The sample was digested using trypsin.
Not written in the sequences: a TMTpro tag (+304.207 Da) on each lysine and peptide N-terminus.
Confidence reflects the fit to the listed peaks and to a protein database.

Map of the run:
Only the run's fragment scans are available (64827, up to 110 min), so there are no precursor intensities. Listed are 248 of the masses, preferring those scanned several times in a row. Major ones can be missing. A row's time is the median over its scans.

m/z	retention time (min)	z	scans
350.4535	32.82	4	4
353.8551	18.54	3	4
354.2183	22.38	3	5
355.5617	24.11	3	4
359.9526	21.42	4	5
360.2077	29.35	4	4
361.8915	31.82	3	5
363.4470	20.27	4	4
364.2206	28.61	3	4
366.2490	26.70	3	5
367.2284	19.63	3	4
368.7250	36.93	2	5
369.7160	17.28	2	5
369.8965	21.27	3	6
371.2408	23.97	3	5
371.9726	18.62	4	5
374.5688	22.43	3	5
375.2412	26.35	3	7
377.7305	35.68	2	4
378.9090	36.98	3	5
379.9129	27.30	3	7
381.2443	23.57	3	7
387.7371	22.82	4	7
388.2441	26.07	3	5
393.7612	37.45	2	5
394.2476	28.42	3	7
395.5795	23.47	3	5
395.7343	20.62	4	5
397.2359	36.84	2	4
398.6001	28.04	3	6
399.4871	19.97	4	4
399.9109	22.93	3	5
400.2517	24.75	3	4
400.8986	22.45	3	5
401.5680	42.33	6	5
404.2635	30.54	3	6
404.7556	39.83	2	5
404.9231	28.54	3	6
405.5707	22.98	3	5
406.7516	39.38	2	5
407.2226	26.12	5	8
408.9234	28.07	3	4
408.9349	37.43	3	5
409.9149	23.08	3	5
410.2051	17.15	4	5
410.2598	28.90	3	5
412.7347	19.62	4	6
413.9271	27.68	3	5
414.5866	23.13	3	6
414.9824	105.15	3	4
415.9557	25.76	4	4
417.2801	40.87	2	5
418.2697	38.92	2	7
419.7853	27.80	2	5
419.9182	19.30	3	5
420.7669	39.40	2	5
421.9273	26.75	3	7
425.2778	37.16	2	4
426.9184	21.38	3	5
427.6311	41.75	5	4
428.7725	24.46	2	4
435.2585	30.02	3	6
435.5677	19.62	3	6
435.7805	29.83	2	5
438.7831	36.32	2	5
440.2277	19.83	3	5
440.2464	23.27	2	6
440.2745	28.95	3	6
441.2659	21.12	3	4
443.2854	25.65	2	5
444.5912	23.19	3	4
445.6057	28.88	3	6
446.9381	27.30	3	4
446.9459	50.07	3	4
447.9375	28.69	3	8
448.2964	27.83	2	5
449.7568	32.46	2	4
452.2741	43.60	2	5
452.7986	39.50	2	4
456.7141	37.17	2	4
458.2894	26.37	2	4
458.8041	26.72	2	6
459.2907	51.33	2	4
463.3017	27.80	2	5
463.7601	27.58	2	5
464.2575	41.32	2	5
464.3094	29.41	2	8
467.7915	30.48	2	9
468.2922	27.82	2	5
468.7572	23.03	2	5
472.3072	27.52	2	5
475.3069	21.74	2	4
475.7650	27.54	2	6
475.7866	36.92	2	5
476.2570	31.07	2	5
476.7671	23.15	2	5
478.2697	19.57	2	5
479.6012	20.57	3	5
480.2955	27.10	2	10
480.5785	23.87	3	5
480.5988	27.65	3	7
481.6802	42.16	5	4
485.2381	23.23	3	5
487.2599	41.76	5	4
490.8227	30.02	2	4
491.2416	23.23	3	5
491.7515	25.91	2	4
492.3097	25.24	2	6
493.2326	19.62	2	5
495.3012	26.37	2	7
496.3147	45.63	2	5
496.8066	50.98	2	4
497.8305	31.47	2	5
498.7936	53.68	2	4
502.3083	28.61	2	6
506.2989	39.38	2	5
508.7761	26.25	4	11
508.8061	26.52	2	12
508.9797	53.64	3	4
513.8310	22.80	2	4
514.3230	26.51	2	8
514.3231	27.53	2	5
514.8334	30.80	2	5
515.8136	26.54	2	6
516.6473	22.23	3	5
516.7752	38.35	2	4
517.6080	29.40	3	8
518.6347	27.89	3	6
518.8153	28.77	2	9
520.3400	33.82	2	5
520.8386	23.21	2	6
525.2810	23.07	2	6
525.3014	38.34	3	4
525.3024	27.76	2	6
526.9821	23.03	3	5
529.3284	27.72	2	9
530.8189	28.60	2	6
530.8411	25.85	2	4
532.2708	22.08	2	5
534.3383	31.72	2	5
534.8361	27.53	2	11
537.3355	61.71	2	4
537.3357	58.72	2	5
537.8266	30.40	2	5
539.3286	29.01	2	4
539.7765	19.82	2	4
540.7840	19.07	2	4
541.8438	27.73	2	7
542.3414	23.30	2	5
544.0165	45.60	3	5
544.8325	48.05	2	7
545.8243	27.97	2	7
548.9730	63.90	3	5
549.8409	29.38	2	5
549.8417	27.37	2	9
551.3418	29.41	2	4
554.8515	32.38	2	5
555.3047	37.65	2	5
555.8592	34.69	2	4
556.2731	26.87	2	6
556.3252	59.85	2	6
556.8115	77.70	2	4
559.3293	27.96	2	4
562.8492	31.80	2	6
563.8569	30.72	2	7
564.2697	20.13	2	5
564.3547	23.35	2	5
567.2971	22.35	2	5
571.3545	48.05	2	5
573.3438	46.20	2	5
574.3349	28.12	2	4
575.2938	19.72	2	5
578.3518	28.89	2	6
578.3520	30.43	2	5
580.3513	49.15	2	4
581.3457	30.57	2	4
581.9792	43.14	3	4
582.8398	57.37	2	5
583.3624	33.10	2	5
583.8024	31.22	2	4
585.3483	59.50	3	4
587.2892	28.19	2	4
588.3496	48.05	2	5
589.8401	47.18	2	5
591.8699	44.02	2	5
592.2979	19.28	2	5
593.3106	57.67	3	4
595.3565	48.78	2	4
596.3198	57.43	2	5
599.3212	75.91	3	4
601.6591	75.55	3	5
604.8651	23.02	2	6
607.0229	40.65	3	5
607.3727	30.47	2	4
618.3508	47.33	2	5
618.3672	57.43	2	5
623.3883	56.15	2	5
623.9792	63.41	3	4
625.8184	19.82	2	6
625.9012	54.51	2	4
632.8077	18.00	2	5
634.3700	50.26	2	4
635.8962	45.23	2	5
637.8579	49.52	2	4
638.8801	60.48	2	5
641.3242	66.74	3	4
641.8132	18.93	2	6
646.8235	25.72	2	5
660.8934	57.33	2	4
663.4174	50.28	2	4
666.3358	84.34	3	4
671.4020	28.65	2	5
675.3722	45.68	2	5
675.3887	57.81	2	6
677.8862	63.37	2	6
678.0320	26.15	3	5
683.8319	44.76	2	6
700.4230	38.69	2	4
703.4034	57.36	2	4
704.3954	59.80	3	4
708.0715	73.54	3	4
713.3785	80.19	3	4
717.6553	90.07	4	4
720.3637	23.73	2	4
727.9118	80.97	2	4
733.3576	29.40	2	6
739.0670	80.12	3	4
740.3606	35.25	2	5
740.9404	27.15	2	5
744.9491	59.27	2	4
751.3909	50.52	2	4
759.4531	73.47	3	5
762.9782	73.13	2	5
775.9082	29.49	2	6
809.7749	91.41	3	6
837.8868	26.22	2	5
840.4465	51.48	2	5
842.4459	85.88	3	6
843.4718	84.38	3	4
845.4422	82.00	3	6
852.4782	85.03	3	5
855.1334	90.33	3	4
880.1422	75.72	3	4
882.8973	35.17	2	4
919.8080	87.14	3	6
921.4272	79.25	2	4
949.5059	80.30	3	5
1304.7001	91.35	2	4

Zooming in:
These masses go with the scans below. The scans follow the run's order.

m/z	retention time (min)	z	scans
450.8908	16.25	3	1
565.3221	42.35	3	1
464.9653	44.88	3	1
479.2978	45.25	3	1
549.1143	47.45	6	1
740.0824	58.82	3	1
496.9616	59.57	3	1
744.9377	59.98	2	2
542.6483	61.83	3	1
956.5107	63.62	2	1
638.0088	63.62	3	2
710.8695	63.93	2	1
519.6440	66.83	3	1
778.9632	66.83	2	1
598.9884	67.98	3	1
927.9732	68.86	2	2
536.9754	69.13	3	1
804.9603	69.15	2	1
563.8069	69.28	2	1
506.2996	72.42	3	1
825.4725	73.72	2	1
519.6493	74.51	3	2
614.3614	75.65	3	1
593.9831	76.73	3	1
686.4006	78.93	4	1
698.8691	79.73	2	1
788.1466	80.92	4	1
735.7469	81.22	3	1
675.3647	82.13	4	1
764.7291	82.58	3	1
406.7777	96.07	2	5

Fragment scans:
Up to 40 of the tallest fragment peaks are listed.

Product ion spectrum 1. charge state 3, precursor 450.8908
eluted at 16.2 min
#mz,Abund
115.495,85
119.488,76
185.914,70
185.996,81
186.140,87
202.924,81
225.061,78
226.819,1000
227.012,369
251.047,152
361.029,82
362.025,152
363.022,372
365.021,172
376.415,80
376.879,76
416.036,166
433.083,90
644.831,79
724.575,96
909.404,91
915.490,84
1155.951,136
Best hit: no confident match

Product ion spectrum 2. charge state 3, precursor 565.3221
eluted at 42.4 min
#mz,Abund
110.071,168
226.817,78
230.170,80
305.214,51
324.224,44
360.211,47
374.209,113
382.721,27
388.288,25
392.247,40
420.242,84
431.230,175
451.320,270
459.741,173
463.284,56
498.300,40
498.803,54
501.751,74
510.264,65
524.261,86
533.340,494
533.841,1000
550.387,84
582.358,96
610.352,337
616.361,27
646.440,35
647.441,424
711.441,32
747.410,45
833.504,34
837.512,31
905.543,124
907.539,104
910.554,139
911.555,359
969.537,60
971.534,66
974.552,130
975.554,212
Best hit: TGFHNGEPVK
Certainty: 99%
Interpreted peaks:
immonium H	110.071
tag ion	305.214
y3^2	324.224
b4^2	374.209
b5^2	431.230
y1	451.320
b6^2	459.741
b2	463.284
b7^2	524.261
y2	550.387
a3	582.358
b3	610.352
y3	647.441
b4	747.410
y5	833.504

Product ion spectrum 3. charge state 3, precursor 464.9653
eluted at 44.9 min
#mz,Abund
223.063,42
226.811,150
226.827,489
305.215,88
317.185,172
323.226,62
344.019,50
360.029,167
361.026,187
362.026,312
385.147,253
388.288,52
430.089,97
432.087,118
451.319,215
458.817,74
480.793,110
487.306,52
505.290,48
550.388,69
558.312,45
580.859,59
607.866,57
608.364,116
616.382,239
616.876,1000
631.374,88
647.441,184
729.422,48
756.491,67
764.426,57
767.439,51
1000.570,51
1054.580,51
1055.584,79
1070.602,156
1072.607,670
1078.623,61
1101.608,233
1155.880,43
Best hit: GDRIPVK
Certainty: 90%
Interpreted peaks:
tag ion	305.215
b3^2	317.185
y1	451.319
y5^2	458.817
y2	550.388
y3	647.441
b4-17	729.422

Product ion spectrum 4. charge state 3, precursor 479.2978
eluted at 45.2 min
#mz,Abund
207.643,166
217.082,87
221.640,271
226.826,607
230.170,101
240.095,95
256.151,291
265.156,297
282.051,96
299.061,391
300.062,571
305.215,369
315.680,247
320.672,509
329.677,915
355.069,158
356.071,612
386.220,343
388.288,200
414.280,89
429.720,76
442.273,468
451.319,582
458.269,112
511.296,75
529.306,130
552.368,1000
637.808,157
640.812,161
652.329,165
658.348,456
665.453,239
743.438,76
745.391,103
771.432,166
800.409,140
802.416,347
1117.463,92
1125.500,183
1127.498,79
Best hit: HSELITK
Certainty: 99%
Interpreted peaks:
int SE	217.082
b1^2	221.640
b2-18^2	256.151
b2^2	265.156
tag ion	305.215
b3-18^2	320.672
b3^2	329.677
b4^2	386.220
a1	414.280
b1	442.273
y1	451.319
b2-18	511.296
b2	529.306
y2	552.368
b3	658.348
y3	665.453
a4	743.438
b4	771.432

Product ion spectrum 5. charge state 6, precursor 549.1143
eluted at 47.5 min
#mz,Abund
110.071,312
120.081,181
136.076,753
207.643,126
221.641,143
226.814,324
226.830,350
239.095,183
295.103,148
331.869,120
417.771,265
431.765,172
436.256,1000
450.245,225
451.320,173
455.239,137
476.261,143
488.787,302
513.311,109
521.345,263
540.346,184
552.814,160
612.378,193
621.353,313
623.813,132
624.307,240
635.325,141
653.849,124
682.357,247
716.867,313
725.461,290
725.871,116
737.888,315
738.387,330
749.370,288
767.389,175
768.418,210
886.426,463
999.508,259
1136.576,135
Best hit: HAVIHNQSN(+0.98)GSTYTPLQHIHNGQGAFR
Certainty: 95%
Interpreted peaks:
immonium H	110.071
immonium F	120.081
immonium Y	136.076
b1^2	221.641
b5^2	431.765
y4	450.245
b10^3	455.239
int PLQH	476.261
b6^2	488.787
b2	513.311
b7^2	552.814
b3	612.378
y11-17^2	624.307
y6	635.325
b9^2	653.849
b10^2	682.357
b11-18^2	716.867
b4	725.461
b11^2	725.871
y13^2	737.888
y13^2 isotope	738.387
y7	749.370
b12-18^2	767.389
y8	886.426
y9	999.508
y10	1136.576

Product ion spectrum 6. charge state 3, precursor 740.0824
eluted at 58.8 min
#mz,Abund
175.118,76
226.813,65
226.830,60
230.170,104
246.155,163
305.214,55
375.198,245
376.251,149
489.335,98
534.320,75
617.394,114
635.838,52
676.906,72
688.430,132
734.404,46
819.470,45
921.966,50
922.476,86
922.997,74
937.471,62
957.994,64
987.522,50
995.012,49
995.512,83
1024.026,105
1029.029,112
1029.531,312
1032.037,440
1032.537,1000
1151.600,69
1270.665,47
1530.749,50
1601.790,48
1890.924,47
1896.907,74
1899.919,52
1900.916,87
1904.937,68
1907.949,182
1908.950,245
Best hit: KTNDTLAVTGEAFSR
Certainty: 90%
Interpreted peaks:
y1	175.118
tag ion	305.214
b4^2	534.320
b7^2	676.906
p-17^3	734.404
y9	937.471
y10-18	1032.537
y11	1151.600
Another precursor seems to contribute: ALQAMEANKYDEAR [z=3] - y2 246.155, y3 375.198, b2 489.335, b3 617.394, b4 688.430, b5 819.470, y8 1270.665, y10 1530.749, y11 1601.790

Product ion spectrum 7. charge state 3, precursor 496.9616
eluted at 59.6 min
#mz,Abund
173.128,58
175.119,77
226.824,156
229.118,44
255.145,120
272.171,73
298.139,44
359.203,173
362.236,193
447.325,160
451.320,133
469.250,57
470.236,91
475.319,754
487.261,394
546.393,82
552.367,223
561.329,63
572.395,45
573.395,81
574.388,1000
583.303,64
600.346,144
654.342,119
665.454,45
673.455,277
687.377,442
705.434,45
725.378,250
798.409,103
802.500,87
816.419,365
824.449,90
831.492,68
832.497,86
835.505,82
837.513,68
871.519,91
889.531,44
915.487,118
Best hit: GIVVESIQSPR
Certainty: 99%
Interpreted peaks:
y1	175.119
int VE	229.118
y2-17	255.145
y2	272.171
y3	359.203
b1	362.236
a2	447.325
y4-18	469.250
y4-17	470.236
b2	475.319
y4	487.261
a3	546.393
b3	574.388
y5	600.346
b4	673.455
y6	687.377
y7-18	798.409
b5	802.500
y7	816.419
b6-18	871.519
b6	889.531
y8	915.487
Another precursor seems to contribute: YDAAVITK [z=3] - y1 451.320, y2 552.367, b2 583.303, b3 654.342, y3 665.454, b4 725.378, b5 824.449

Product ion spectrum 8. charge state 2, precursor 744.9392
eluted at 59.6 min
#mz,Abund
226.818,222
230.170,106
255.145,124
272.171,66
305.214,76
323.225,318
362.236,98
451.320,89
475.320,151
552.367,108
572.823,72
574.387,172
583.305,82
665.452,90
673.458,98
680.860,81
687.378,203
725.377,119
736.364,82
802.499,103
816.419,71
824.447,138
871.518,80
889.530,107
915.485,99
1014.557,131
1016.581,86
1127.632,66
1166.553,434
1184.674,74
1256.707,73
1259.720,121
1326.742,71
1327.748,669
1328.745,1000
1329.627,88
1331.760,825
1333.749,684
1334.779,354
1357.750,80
Same neutral mass as scan 7, at another charge and at about the same time. The peaks in common include scan 7's b3, b4, b5, b6, y2, y6, y7 and y8.
Best hit: GIVVESIQSPR
Certainty: 99%
Interpreted peaks:
y2-17	255.145
y2	272.171
tag ion	305.214
b1	362.236
b2	475.320
b3	574.387
b4	673.458
y6	687.378
b5	802.499
y7	816.419
b6-18	871.518
b6	889.530
y8	915.485
y9	1014.557
y10	1127.632

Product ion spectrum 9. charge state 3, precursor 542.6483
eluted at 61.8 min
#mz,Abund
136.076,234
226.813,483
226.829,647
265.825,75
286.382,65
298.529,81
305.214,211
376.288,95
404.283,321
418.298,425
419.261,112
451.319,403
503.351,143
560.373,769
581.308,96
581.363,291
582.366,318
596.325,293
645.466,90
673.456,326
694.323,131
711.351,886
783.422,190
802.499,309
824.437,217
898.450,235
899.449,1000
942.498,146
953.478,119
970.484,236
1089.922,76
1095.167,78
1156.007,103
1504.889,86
Best hit: VVGLEIN(+0.98)ANHVR
Certainty: 95%
Interpreted peaks:
tag ion	305.214
a1	376.288
b1	404.283
b2	503.351
b3	560.373
y5	596.325
a4	645.466
b4	673.456
y6-17	694.323
y6	711.351
b5	802.499
y7	824.437
y8	953.478

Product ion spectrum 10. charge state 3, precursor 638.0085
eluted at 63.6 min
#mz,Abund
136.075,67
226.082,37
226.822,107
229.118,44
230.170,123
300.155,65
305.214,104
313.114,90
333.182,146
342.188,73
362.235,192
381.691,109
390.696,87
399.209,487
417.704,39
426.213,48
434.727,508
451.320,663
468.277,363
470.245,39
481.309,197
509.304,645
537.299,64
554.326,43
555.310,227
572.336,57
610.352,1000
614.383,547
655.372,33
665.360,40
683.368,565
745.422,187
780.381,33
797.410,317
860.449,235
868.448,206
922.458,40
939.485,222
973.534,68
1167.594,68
Best hit: YSQNAALDMYK
Certainty: 99%
Interpreted peaks:
immonium Y	136.075
int LD	229.118
int ALD	300.155
tag ion	305.214
y1	451.320
b1	468.277
b2-18	537.299
b2	555.310
y2	614.383
a3	655.372
b3-18	665.360
b3	683.368
y3	745.422
b4-17	780.381
b4	797.410
y4	860.449
b5	868.448
b6-17	922.458
b6	939.485
y5	973.534
b8	1167.594

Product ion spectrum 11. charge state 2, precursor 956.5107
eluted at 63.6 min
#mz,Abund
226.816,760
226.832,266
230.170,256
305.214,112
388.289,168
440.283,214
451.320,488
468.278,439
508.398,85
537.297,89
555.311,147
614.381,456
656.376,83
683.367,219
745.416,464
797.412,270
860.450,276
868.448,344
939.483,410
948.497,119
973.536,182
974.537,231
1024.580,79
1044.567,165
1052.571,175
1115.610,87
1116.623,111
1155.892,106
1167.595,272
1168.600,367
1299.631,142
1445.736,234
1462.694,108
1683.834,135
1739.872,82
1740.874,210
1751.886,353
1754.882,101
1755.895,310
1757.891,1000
The same neutral mass as scan 10, in a different charge state and at about the same time. Shared peaks include that scan's b5, b6, b8, y1, y2, y3, y4 and y5.
Best hit: YSQNAALDMYK
Certainty: 99%
Interpreted peaks:
tag ion	305.214
a1	440.283
y1	451.320
b1	468.278
b2-18	537.297
b2	555.311
y2	614.381
b3	683.367
y3	745.416
b4	797.412
y4	860.450
b5	868.448
b6	939.483
y5	973.536
a7	1024.580
y6	1044.567
b7	1052.571
y7	1115.610
y7 isotope	1116.623
b8	1167.595
b8 isotope	1168.600

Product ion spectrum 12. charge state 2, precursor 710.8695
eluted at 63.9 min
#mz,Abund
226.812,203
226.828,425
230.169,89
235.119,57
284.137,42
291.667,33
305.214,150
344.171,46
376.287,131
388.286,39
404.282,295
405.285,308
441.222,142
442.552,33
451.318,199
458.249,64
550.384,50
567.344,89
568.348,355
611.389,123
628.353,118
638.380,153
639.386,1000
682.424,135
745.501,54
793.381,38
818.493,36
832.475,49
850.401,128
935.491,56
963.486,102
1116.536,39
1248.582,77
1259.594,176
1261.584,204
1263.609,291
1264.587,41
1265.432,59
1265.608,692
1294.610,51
Best hit: GMNGEGLPWR
Certainty: 65%
Also possible: none of these 35%
Interpreted peaks:
tag ion	305.214
y2-17	344.171
y3-17	441.222
y3	458.249
y5	628.353
b5	793.381
b6	850.401
a7	935.491
b7	963.486

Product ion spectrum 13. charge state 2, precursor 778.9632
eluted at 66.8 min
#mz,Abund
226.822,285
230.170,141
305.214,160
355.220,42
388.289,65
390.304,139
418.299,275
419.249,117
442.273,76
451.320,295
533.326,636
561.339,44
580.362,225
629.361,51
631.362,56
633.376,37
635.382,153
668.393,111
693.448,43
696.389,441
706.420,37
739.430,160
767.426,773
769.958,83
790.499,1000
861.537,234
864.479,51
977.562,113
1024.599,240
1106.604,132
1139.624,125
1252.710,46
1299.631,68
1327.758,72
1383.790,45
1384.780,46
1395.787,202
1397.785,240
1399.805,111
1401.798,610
Best hit: LDYAPIEK
Certainty: 99%
Interpreted peaks:
tag ion	305.214
a1	390.304
b1	418.299
y1	451.320
b2	533.326
y2	580.362
a3	668.393
y3	693.448
b3	696.389
a4	739.430
b4	767.426
p-18^2	769.958
y4	790.499
y5	861.537
b5	864.479
b6	977.562
y6	1024.599
b7	1106.604
y7	1139.624

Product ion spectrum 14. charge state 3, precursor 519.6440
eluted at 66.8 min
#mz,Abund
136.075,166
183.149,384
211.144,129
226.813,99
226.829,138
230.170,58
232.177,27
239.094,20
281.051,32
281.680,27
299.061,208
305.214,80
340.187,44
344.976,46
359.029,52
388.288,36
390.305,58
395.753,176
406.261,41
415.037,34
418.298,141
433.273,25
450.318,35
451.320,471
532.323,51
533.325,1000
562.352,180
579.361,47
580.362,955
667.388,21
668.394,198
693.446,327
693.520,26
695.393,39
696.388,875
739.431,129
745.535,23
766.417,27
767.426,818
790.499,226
Same neutral mass as scan 13, at another charge and at about the same time. Shared peaks include that scan's b1, b2, b3, b4, y1, y2, y3 and y4.
Best hit: LDYAPIEK
Certainty: 99%
Interpreted peaks:
immonium Y	136.075
int PI-28	183.149
int PI	211.144
y2-18^2	281.680
tag ion	305.214
int PIE	340.187
a1	390.305
y4^2	395.753
b1	418.298
y1	451.320
b2	533.325
y2-18	562.352
y2	580.362
a3	668.394
y3	693.446
b3	696.388
a4	739.431
b4	767.426
y4	790.499

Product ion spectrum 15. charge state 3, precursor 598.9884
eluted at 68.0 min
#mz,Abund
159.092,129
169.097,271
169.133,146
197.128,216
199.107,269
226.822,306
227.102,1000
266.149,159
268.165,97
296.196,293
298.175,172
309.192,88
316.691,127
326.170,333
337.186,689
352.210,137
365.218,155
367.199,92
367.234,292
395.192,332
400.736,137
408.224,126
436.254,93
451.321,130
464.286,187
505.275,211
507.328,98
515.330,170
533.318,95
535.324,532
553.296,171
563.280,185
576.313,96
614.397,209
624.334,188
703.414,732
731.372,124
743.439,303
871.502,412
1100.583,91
Best hit: TM(+15.99)AANGWEVIQVR
Certainty: 90%
Interpreted peaks:
immonium W	159.092
y4	515.330
b2	553.296
y5	614.397
b3	624.334
y6	743.439
y9	1100.583

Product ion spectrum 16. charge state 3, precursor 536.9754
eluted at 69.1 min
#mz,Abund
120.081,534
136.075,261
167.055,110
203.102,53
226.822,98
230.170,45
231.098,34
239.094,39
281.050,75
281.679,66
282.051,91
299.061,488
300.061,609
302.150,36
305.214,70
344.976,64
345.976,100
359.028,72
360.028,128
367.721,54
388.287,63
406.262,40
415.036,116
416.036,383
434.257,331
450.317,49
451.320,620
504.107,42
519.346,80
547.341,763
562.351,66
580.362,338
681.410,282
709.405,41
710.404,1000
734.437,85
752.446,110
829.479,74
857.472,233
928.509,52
Best hit: ELYFATEK
Certainty: 99%
Interpreted peaks:
immonium F	120.081
immonium Y	136.075
int TE-28	203.102
int TE	231.098
y2-18^2	281.679
tag ion	305.214
y4-18^2	367.721
a1	406.262
b1	434.257
y1	451.320
a2	519.346
b2	547.341
y2-18	562.351
y2	580.362
y3	681.410
b3	710.404
y4-18	734.437
y4	752.446
a4	829.479
b4	857.472
b5	928.509

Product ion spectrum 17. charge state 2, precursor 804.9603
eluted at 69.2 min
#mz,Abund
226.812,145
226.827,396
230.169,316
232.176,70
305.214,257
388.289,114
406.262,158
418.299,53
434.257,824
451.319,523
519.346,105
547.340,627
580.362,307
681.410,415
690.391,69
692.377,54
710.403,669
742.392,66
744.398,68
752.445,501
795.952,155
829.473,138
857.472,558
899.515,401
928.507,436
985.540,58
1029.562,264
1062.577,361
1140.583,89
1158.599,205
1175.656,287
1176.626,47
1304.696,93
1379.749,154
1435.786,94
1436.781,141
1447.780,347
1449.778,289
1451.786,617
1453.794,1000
Same neutral mass as scan 16, in a different charge state and at about the same time. Recurring here: that scan's b2, b3, b4, b5, y1, y2, y3 and y4.
Best hit: ELYFATEK
Certainty: 99%
Interpreted peaks:
tag ion	305.214
a1	406.262
b1	434.257
y1	451.319
a2	519.346
b2	547.340
y2	580.362
y3	681.410
b3	710.403
y4	752.445
p-18^2	795.952
a4	829.473
b4	857.472
y5	899.515
b5	928.507
b6	1029.562
y6	1062.577
b7-18	1140.583
b7	1158.599
y7	1175.656

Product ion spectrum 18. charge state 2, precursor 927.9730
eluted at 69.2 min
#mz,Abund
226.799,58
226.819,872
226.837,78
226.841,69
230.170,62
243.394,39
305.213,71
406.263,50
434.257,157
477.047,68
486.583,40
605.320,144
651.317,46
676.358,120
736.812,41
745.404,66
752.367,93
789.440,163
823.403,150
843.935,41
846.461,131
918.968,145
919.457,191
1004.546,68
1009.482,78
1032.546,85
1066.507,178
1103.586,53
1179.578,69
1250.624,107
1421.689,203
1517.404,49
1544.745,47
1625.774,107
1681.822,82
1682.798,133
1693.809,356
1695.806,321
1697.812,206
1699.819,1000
Best hit: Q(+0.98)GNALGWATAGGSGFR
Certainty: 99%
Interpreted peaks:
tag ion	305.213
a1	406.263
b1	434.257
b3	605.320
y7	651.317
b4	676.358
y8	752.367
b5	789.440
y9	823.403
b6	846.461
p-18^2	918.968
p-17^2	919.457
a7	1004.546
y10	1009.482
b7	1032.546
y11	1066.507
b8	1103.586
y12	1179.578
y13	1250.624
y15	1421.689

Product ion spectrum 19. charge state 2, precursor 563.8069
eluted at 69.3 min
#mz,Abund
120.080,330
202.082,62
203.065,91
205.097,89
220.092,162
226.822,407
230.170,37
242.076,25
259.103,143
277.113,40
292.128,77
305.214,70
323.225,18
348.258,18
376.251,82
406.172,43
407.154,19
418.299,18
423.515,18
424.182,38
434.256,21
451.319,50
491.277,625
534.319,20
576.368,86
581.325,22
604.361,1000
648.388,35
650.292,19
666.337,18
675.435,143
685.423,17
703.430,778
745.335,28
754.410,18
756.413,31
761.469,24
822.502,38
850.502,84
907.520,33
Best hit: ADLVFGSN
Certainty: 99%
Interpreted peaks:
immonium F	120.080
y2-18	202.082
y2-17	203.065
int FG	205.097
y2	220.092
y3-18	259.103
y3	277.113
int FGS	292.128
tag ion	305.214
a1	348.258
b1	376.251
y4-18	406.172
y4-17	407.154
y4	424.182
b2	491.277
a3	576.368
b3	604.361
a4	675.435
b4-18	685.423
b4	703.430
a5	822.502
b5	850.502
b6	907.520

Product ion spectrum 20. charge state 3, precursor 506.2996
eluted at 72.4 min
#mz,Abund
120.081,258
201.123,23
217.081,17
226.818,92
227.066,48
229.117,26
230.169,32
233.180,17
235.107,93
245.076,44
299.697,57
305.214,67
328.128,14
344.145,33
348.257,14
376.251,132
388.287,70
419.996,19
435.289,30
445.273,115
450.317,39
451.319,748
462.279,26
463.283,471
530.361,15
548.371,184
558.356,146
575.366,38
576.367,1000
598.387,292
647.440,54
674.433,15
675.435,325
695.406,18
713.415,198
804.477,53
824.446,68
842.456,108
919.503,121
Best hit: ASLVEDFK
Certainty: 99%
Interpreted peaks:
immonium F	120.081
int SL	201.123
int ED-28	217.081
int ED-18	227.066
int VE	229.117
int ED	245.076
y2^2	299.697
tag ion	305.214
int VED	344.145
a1	348.257
b1	376.251
a2	435.289
b2-18	445.273
y1	451.319
b2	463.283
a3	548.371
b3-18	558.356
b3	576.367
y2	598.387
a4	647.440
b4	675.435
y3-18	695.406
y3	713.415
b5	804.477
y4-18	824.446
y4	842.456
b6	919.503

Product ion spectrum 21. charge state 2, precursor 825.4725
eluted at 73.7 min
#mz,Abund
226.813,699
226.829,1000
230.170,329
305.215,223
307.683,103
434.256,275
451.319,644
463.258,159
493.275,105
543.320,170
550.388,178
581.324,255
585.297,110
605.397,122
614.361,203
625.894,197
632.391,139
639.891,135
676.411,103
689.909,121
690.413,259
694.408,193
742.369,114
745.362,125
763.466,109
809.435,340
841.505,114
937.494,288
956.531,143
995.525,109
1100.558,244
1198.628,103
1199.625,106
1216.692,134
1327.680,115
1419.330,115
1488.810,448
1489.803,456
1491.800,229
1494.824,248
Best hit: EFLDQYVK
Certainty: 99%
Interpreted peaks:
tag ion	305.215
b1	434.256
y1	451.319
y2	550.388
b2	581.324
b3	694.408
b4	809.435
y4	841.505
b5	937.494
y5	956.531
b6	1100.558
b7	1199.625
y7	1216.692

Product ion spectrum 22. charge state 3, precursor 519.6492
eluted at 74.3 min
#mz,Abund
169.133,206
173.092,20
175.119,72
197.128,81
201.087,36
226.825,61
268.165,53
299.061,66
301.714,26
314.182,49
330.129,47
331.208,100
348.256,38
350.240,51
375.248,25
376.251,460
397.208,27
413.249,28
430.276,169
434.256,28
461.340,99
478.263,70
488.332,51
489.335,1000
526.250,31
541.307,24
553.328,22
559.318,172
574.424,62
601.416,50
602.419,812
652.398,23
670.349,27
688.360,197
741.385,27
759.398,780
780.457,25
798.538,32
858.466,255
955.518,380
Best hit: AIIPVAEEVGVR
Certainty: 99%
Interpreted peaks:
int PV-28	169.133
int AE-28	173.092
y1	175.119
int PV	197.128
int AE	201.087
int PVA	268.165
y3-17	314.182
int AEE	330.129
y3	331.208
a1	348.256
b1	376.251
int PVAE	397.208
y4-17	413.249
y4	430.276
a2	461.340
y9^2	478.263
b2	489.335
int PVAEE	526.250
y5-18	541.307
y5	559.318
a3	574.424
b3	602.419
y6-18	670.349
y6	688.360
y7-18	741.385
y7	759.398
b5	798.538
y8	858.466
y9	955.518

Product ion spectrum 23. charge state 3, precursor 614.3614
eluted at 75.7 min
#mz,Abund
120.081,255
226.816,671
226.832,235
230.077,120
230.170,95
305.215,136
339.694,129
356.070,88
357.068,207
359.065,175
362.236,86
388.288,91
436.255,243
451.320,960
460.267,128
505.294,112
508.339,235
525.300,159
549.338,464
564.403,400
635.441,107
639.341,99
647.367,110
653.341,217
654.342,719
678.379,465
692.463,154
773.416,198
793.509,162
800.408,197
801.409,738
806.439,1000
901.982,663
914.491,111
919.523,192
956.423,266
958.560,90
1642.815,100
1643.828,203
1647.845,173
Best hit: MIEQIETGAIK
Certainty: 99%
Interpreted peaks:
tag ion	305.215
b1	436.255
y1	451.320
b2	549.338
y2	564.403
y3	635.441
b3	678.379
y4	692.463
y5	793.509
b4	806.439
b5	919.523

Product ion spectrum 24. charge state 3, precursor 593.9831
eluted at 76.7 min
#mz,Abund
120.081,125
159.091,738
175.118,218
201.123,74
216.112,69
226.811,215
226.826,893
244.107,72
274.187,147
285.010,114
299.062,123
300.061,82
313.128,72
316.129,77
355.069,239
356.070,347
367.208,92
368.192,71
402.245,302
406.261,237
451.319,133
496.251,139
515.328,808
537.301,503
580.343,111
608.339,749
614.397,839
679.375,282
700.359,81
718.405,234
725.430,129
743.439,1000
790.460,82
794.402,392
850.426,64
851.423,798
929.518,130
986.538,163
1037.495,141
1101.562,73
Against scan 15, the neutral mass is about 15.02 Da lighter. The peaks in common include scan 15's y4, y5 and y6.
Best hit: TMAAN(+0.98)GWEVIQVR
Certainty: 99%
Interpreted peaks:
immonium W	159.091
y1	175.118
int GW-28	216.112
int GW	244.107
y2	274.187
int WE	316.129
y3	402.245
b1	406.261
y4	515.328
b2	537.301
a3	580.343
b3	608.339
y5	614.397
b4	679.375
y6-18	725.430
y6	743.439
b5	794.402
b6	851.423
y7	929.518
y8	986.538
b7	1037.495
y9	1101.562

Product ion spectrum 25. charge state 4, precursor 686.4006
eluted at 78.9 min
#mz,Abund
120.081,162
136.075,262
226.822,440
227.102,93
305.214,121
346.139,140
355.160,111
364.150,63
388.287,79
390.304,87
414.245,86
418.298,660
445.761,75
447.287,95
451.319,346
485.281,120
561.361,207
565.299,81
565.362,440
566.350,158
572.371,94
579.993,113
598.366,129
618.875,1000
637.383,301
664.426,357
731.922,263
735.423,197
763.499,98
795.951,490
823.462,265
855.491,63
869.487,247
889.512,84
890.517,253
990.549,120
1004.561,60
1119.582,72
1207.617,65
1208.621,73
Best hit: AAIEKDPEQFIEVVNK
Certainty: 99%
Interpreted peaks:
immonium F	120.081
int PE	227.102
tag ion	305.214
int PEQ	355.160
b2	447.287
y1	451.319
b5^2	561.361
y2	565.362
b6^2	618.875
y3	664.426
b8^2	731.922
y4	763.499
b9^2	795.951
b10^2	869.487
b12^2	990.549

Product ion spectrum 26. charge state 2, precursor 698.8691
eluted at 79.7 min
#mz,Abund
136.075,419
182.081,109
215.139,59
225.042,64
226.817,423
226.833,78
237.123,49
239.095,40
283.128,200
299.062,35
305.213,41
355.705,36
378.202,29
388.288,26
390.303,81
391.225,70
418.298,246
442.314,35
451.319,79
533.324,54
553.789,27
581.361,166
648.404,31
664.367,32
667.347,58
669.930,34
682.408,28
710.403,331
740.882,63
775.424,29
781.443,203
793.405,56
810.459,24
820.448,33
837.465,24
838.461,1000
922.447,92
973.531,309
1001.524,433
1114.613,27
Best hit: LYEAGYITY
Certainty: 99%
Interpreted peaks:
immonium Y	136.075
y1	182.081
int IT	215.139
y2	283.128
tag ion	305.213
y3-18	378.202
a1	390.303
b1	418.298
b2	581.361
a3	682.408
b3	710.403
b4	781.443
b5-18	820.448
b5	838.461
a6	973.531
b6	1001.524
b7	1114.613

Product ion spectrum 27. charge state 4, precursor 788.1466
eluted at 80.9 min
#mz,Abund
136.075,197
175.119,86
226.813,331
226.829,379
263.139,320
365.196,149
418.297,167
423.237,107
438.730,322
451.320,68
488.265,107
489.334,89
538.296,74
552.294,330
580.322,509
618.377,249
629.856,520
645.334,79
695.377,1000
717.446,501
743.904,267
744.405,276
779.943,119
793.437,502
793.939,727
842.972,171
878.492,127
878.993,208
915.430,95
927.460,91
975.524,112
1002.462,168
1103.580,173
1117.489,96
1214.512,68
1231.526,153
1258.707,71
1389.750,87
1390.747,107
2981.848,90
Best hit: NNRLELDVMPVVAYNDSQSNYTFR
Certainty: 99%
Interpreted peaks:
immonium Y	136.075
y1	175.119
y3	423.237
b7^2	580.322
b8^2	629.856
b9^2	695.377
b10^2	743.904
b10^2 isotope	744.405
b11^2	793.437
b11^2 isotope	793.939
b12^2	842.972
b13^2	878.492
b13^2 isotope	878.993
y7	915.430
y8	1002.462
y9	1117.489
y10-17	1214.512
y10	1231.526
b8	1258.707
b9	1389.750
b9 isotope	1390.747

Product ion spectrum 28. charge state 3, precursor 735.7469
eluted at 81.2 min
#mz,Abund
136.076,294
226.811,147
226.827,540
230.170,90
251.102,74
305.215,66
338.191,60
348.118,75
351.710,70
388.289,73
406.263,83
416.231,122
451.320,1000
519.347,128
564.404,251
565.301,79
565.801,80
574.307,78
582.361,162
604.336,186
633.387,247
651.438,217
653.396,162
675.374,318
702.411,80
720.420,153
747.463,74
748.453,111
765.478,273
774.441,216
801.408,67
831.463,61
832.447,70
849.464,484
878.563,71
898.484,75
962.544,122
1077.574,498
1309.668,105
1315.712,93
Best hit: TINSQ(+0.98)LDYSLNSLK
Certainty: 99%
Interpreted peaks:
immonium Y	136.076
int YS	251.102
tag ion	305.215
b1	406.263
y1	451.320
b2	519.347
y2	564.404
b3	633.387
y3	651.438
b4-18	702.411
b4	720.420
y4-18	747.463
y4-17	748.453
y4	765.478
b5	849.464
y5	878.563
b6	962.544
b7	1077.574
b9-18	1309.668

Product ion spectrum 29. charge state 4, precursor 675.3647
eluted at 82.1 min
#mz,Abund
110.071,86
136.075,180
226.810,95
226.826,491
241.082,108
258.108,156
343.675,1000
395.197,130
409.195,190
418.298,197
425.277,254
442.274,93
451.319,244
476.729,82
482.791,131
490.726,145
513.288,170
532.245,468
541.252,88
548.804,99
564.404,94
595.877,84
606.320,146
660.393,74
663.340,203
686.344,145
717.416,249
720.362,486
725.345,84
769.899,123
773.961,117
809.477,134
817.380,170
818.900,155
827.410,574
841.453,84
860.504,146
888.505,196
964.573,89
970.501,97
Best hit: HEDMYTAINELIN(+0.98)KLER
Certainty: 98%
Interpreted peaks:
immonium H	110.071
immonium Y	136.075
b3^2	343.675
b4^2	409.195
y4^2	425.277
b1	442.274
y5^2	482.791
b5^2	490.726
b6-18^2	532.245
b6^2	541.252
y7^2	595.877
y8^2	660.393
b3	686.344
y9^2	717.416
y10^2	773.961
y11^2	809.477
b4	817.380
y5	964.573

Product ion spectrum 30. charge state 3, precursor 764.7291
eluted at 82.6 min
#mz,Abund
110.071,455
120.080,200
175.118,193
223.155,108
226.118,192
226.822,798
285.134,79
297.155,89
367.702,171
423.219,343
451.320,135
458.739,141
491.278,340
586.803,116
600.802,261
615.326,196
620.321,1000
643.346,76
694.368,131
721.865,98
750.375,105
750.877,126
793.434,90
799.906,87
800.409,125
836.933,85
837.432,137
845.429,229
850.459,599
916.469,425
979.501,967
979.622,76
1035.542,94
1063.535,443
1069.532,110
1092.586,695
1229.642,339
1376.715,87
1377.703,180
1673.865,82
Best hit: ADEPQAFHIEGVMFQIR
Certainty: 99%
Interpreted peaks:
immonium H	110.071
immonium F	120.080
y1	175.118
int PQ	226.118
int FH	285.134
int PQA	297.155
b2	491.278
b8^2	600.802
y10^2	615.326
b3	620.321
y5	694.368
b10^2	721.865
b11^2	750.375
b11^2 isotope	750.877
y6	793.434
b12^2	799.906
b12^2 isotope	800.409
y14^2	836.933
y14^2 isotope	837.432
b5	845.429
y7	850.459
b6	916.469
y8	979.501
a7	1035.542
b7	1063.535
y9	1092.586
y10	1229.642
y11	1376.715

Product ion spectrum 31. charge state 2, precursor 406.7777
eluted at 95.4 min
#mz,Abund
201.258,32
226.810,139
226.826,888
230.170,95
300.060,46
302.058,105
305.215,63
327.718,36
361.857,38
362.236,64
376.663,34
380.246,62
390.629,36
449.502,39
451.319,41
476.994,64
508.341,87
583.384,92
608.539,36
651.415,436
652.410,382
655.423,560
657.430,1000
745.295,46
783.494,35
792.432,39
Best hit: no peptide assigned

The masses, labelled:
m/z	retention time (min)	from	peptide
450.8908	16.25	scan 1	unassigned
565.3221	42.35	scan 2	TGFHNGEPVK
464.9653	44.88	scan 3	GDRIPVK
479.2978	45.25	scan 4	HSELITK
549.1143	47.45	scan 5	HAVIHNQSN(+0.98)GSTYTPLQHIHNGQGAFR
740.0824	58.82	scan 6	KTNDTLAVTGEAFSR
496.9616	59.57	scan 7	GIVVESIQSPR
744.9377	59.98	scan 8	GIVVESIQSPR
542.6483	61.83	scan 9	VVGLEIN(+0.98)ANHVR
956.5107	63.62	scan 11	YSQNAALDMYK
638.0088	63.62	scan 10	YSQNAALDMYK
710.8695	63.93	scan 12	GMNGEGLPWR (uncertain)
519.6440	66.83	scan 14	LDYAPIEK
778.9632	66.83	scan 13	LDYAPIEK
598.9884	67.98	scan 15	TM(+15.99)AANGWEVIQVR
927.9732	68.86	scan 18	Q(+0.98)GNALGWATAGGSGFR
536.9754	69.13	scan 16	ELYFATEK
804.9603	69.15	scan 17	ELYFATEK
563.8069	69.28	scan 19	ADLVFGSN
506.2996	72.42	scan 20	ASLVEDFK
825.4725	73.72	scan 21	EFLDQYVK
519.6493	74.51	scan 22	AIIPVAEEVGVR
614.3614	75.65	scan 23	MIEQIETGAIK
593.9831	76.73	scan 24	TMAAN(+0.98)GWEVIQVR
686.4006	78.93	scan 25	AAIEKDPEQFIEVVNK
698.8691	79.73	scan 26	LYEAGYITY
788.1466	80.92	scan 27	NNRLELDVMPVVAYNDSQSNYTFR
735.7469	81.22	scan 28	TINSQ(+0.98)LDYSLNSLK
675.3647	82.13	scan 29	HEDMYTAINELIN(+0.98)KLER
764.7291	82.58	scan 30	ADEPQAFHIEGVMFQIR
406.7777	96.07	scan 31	unassigned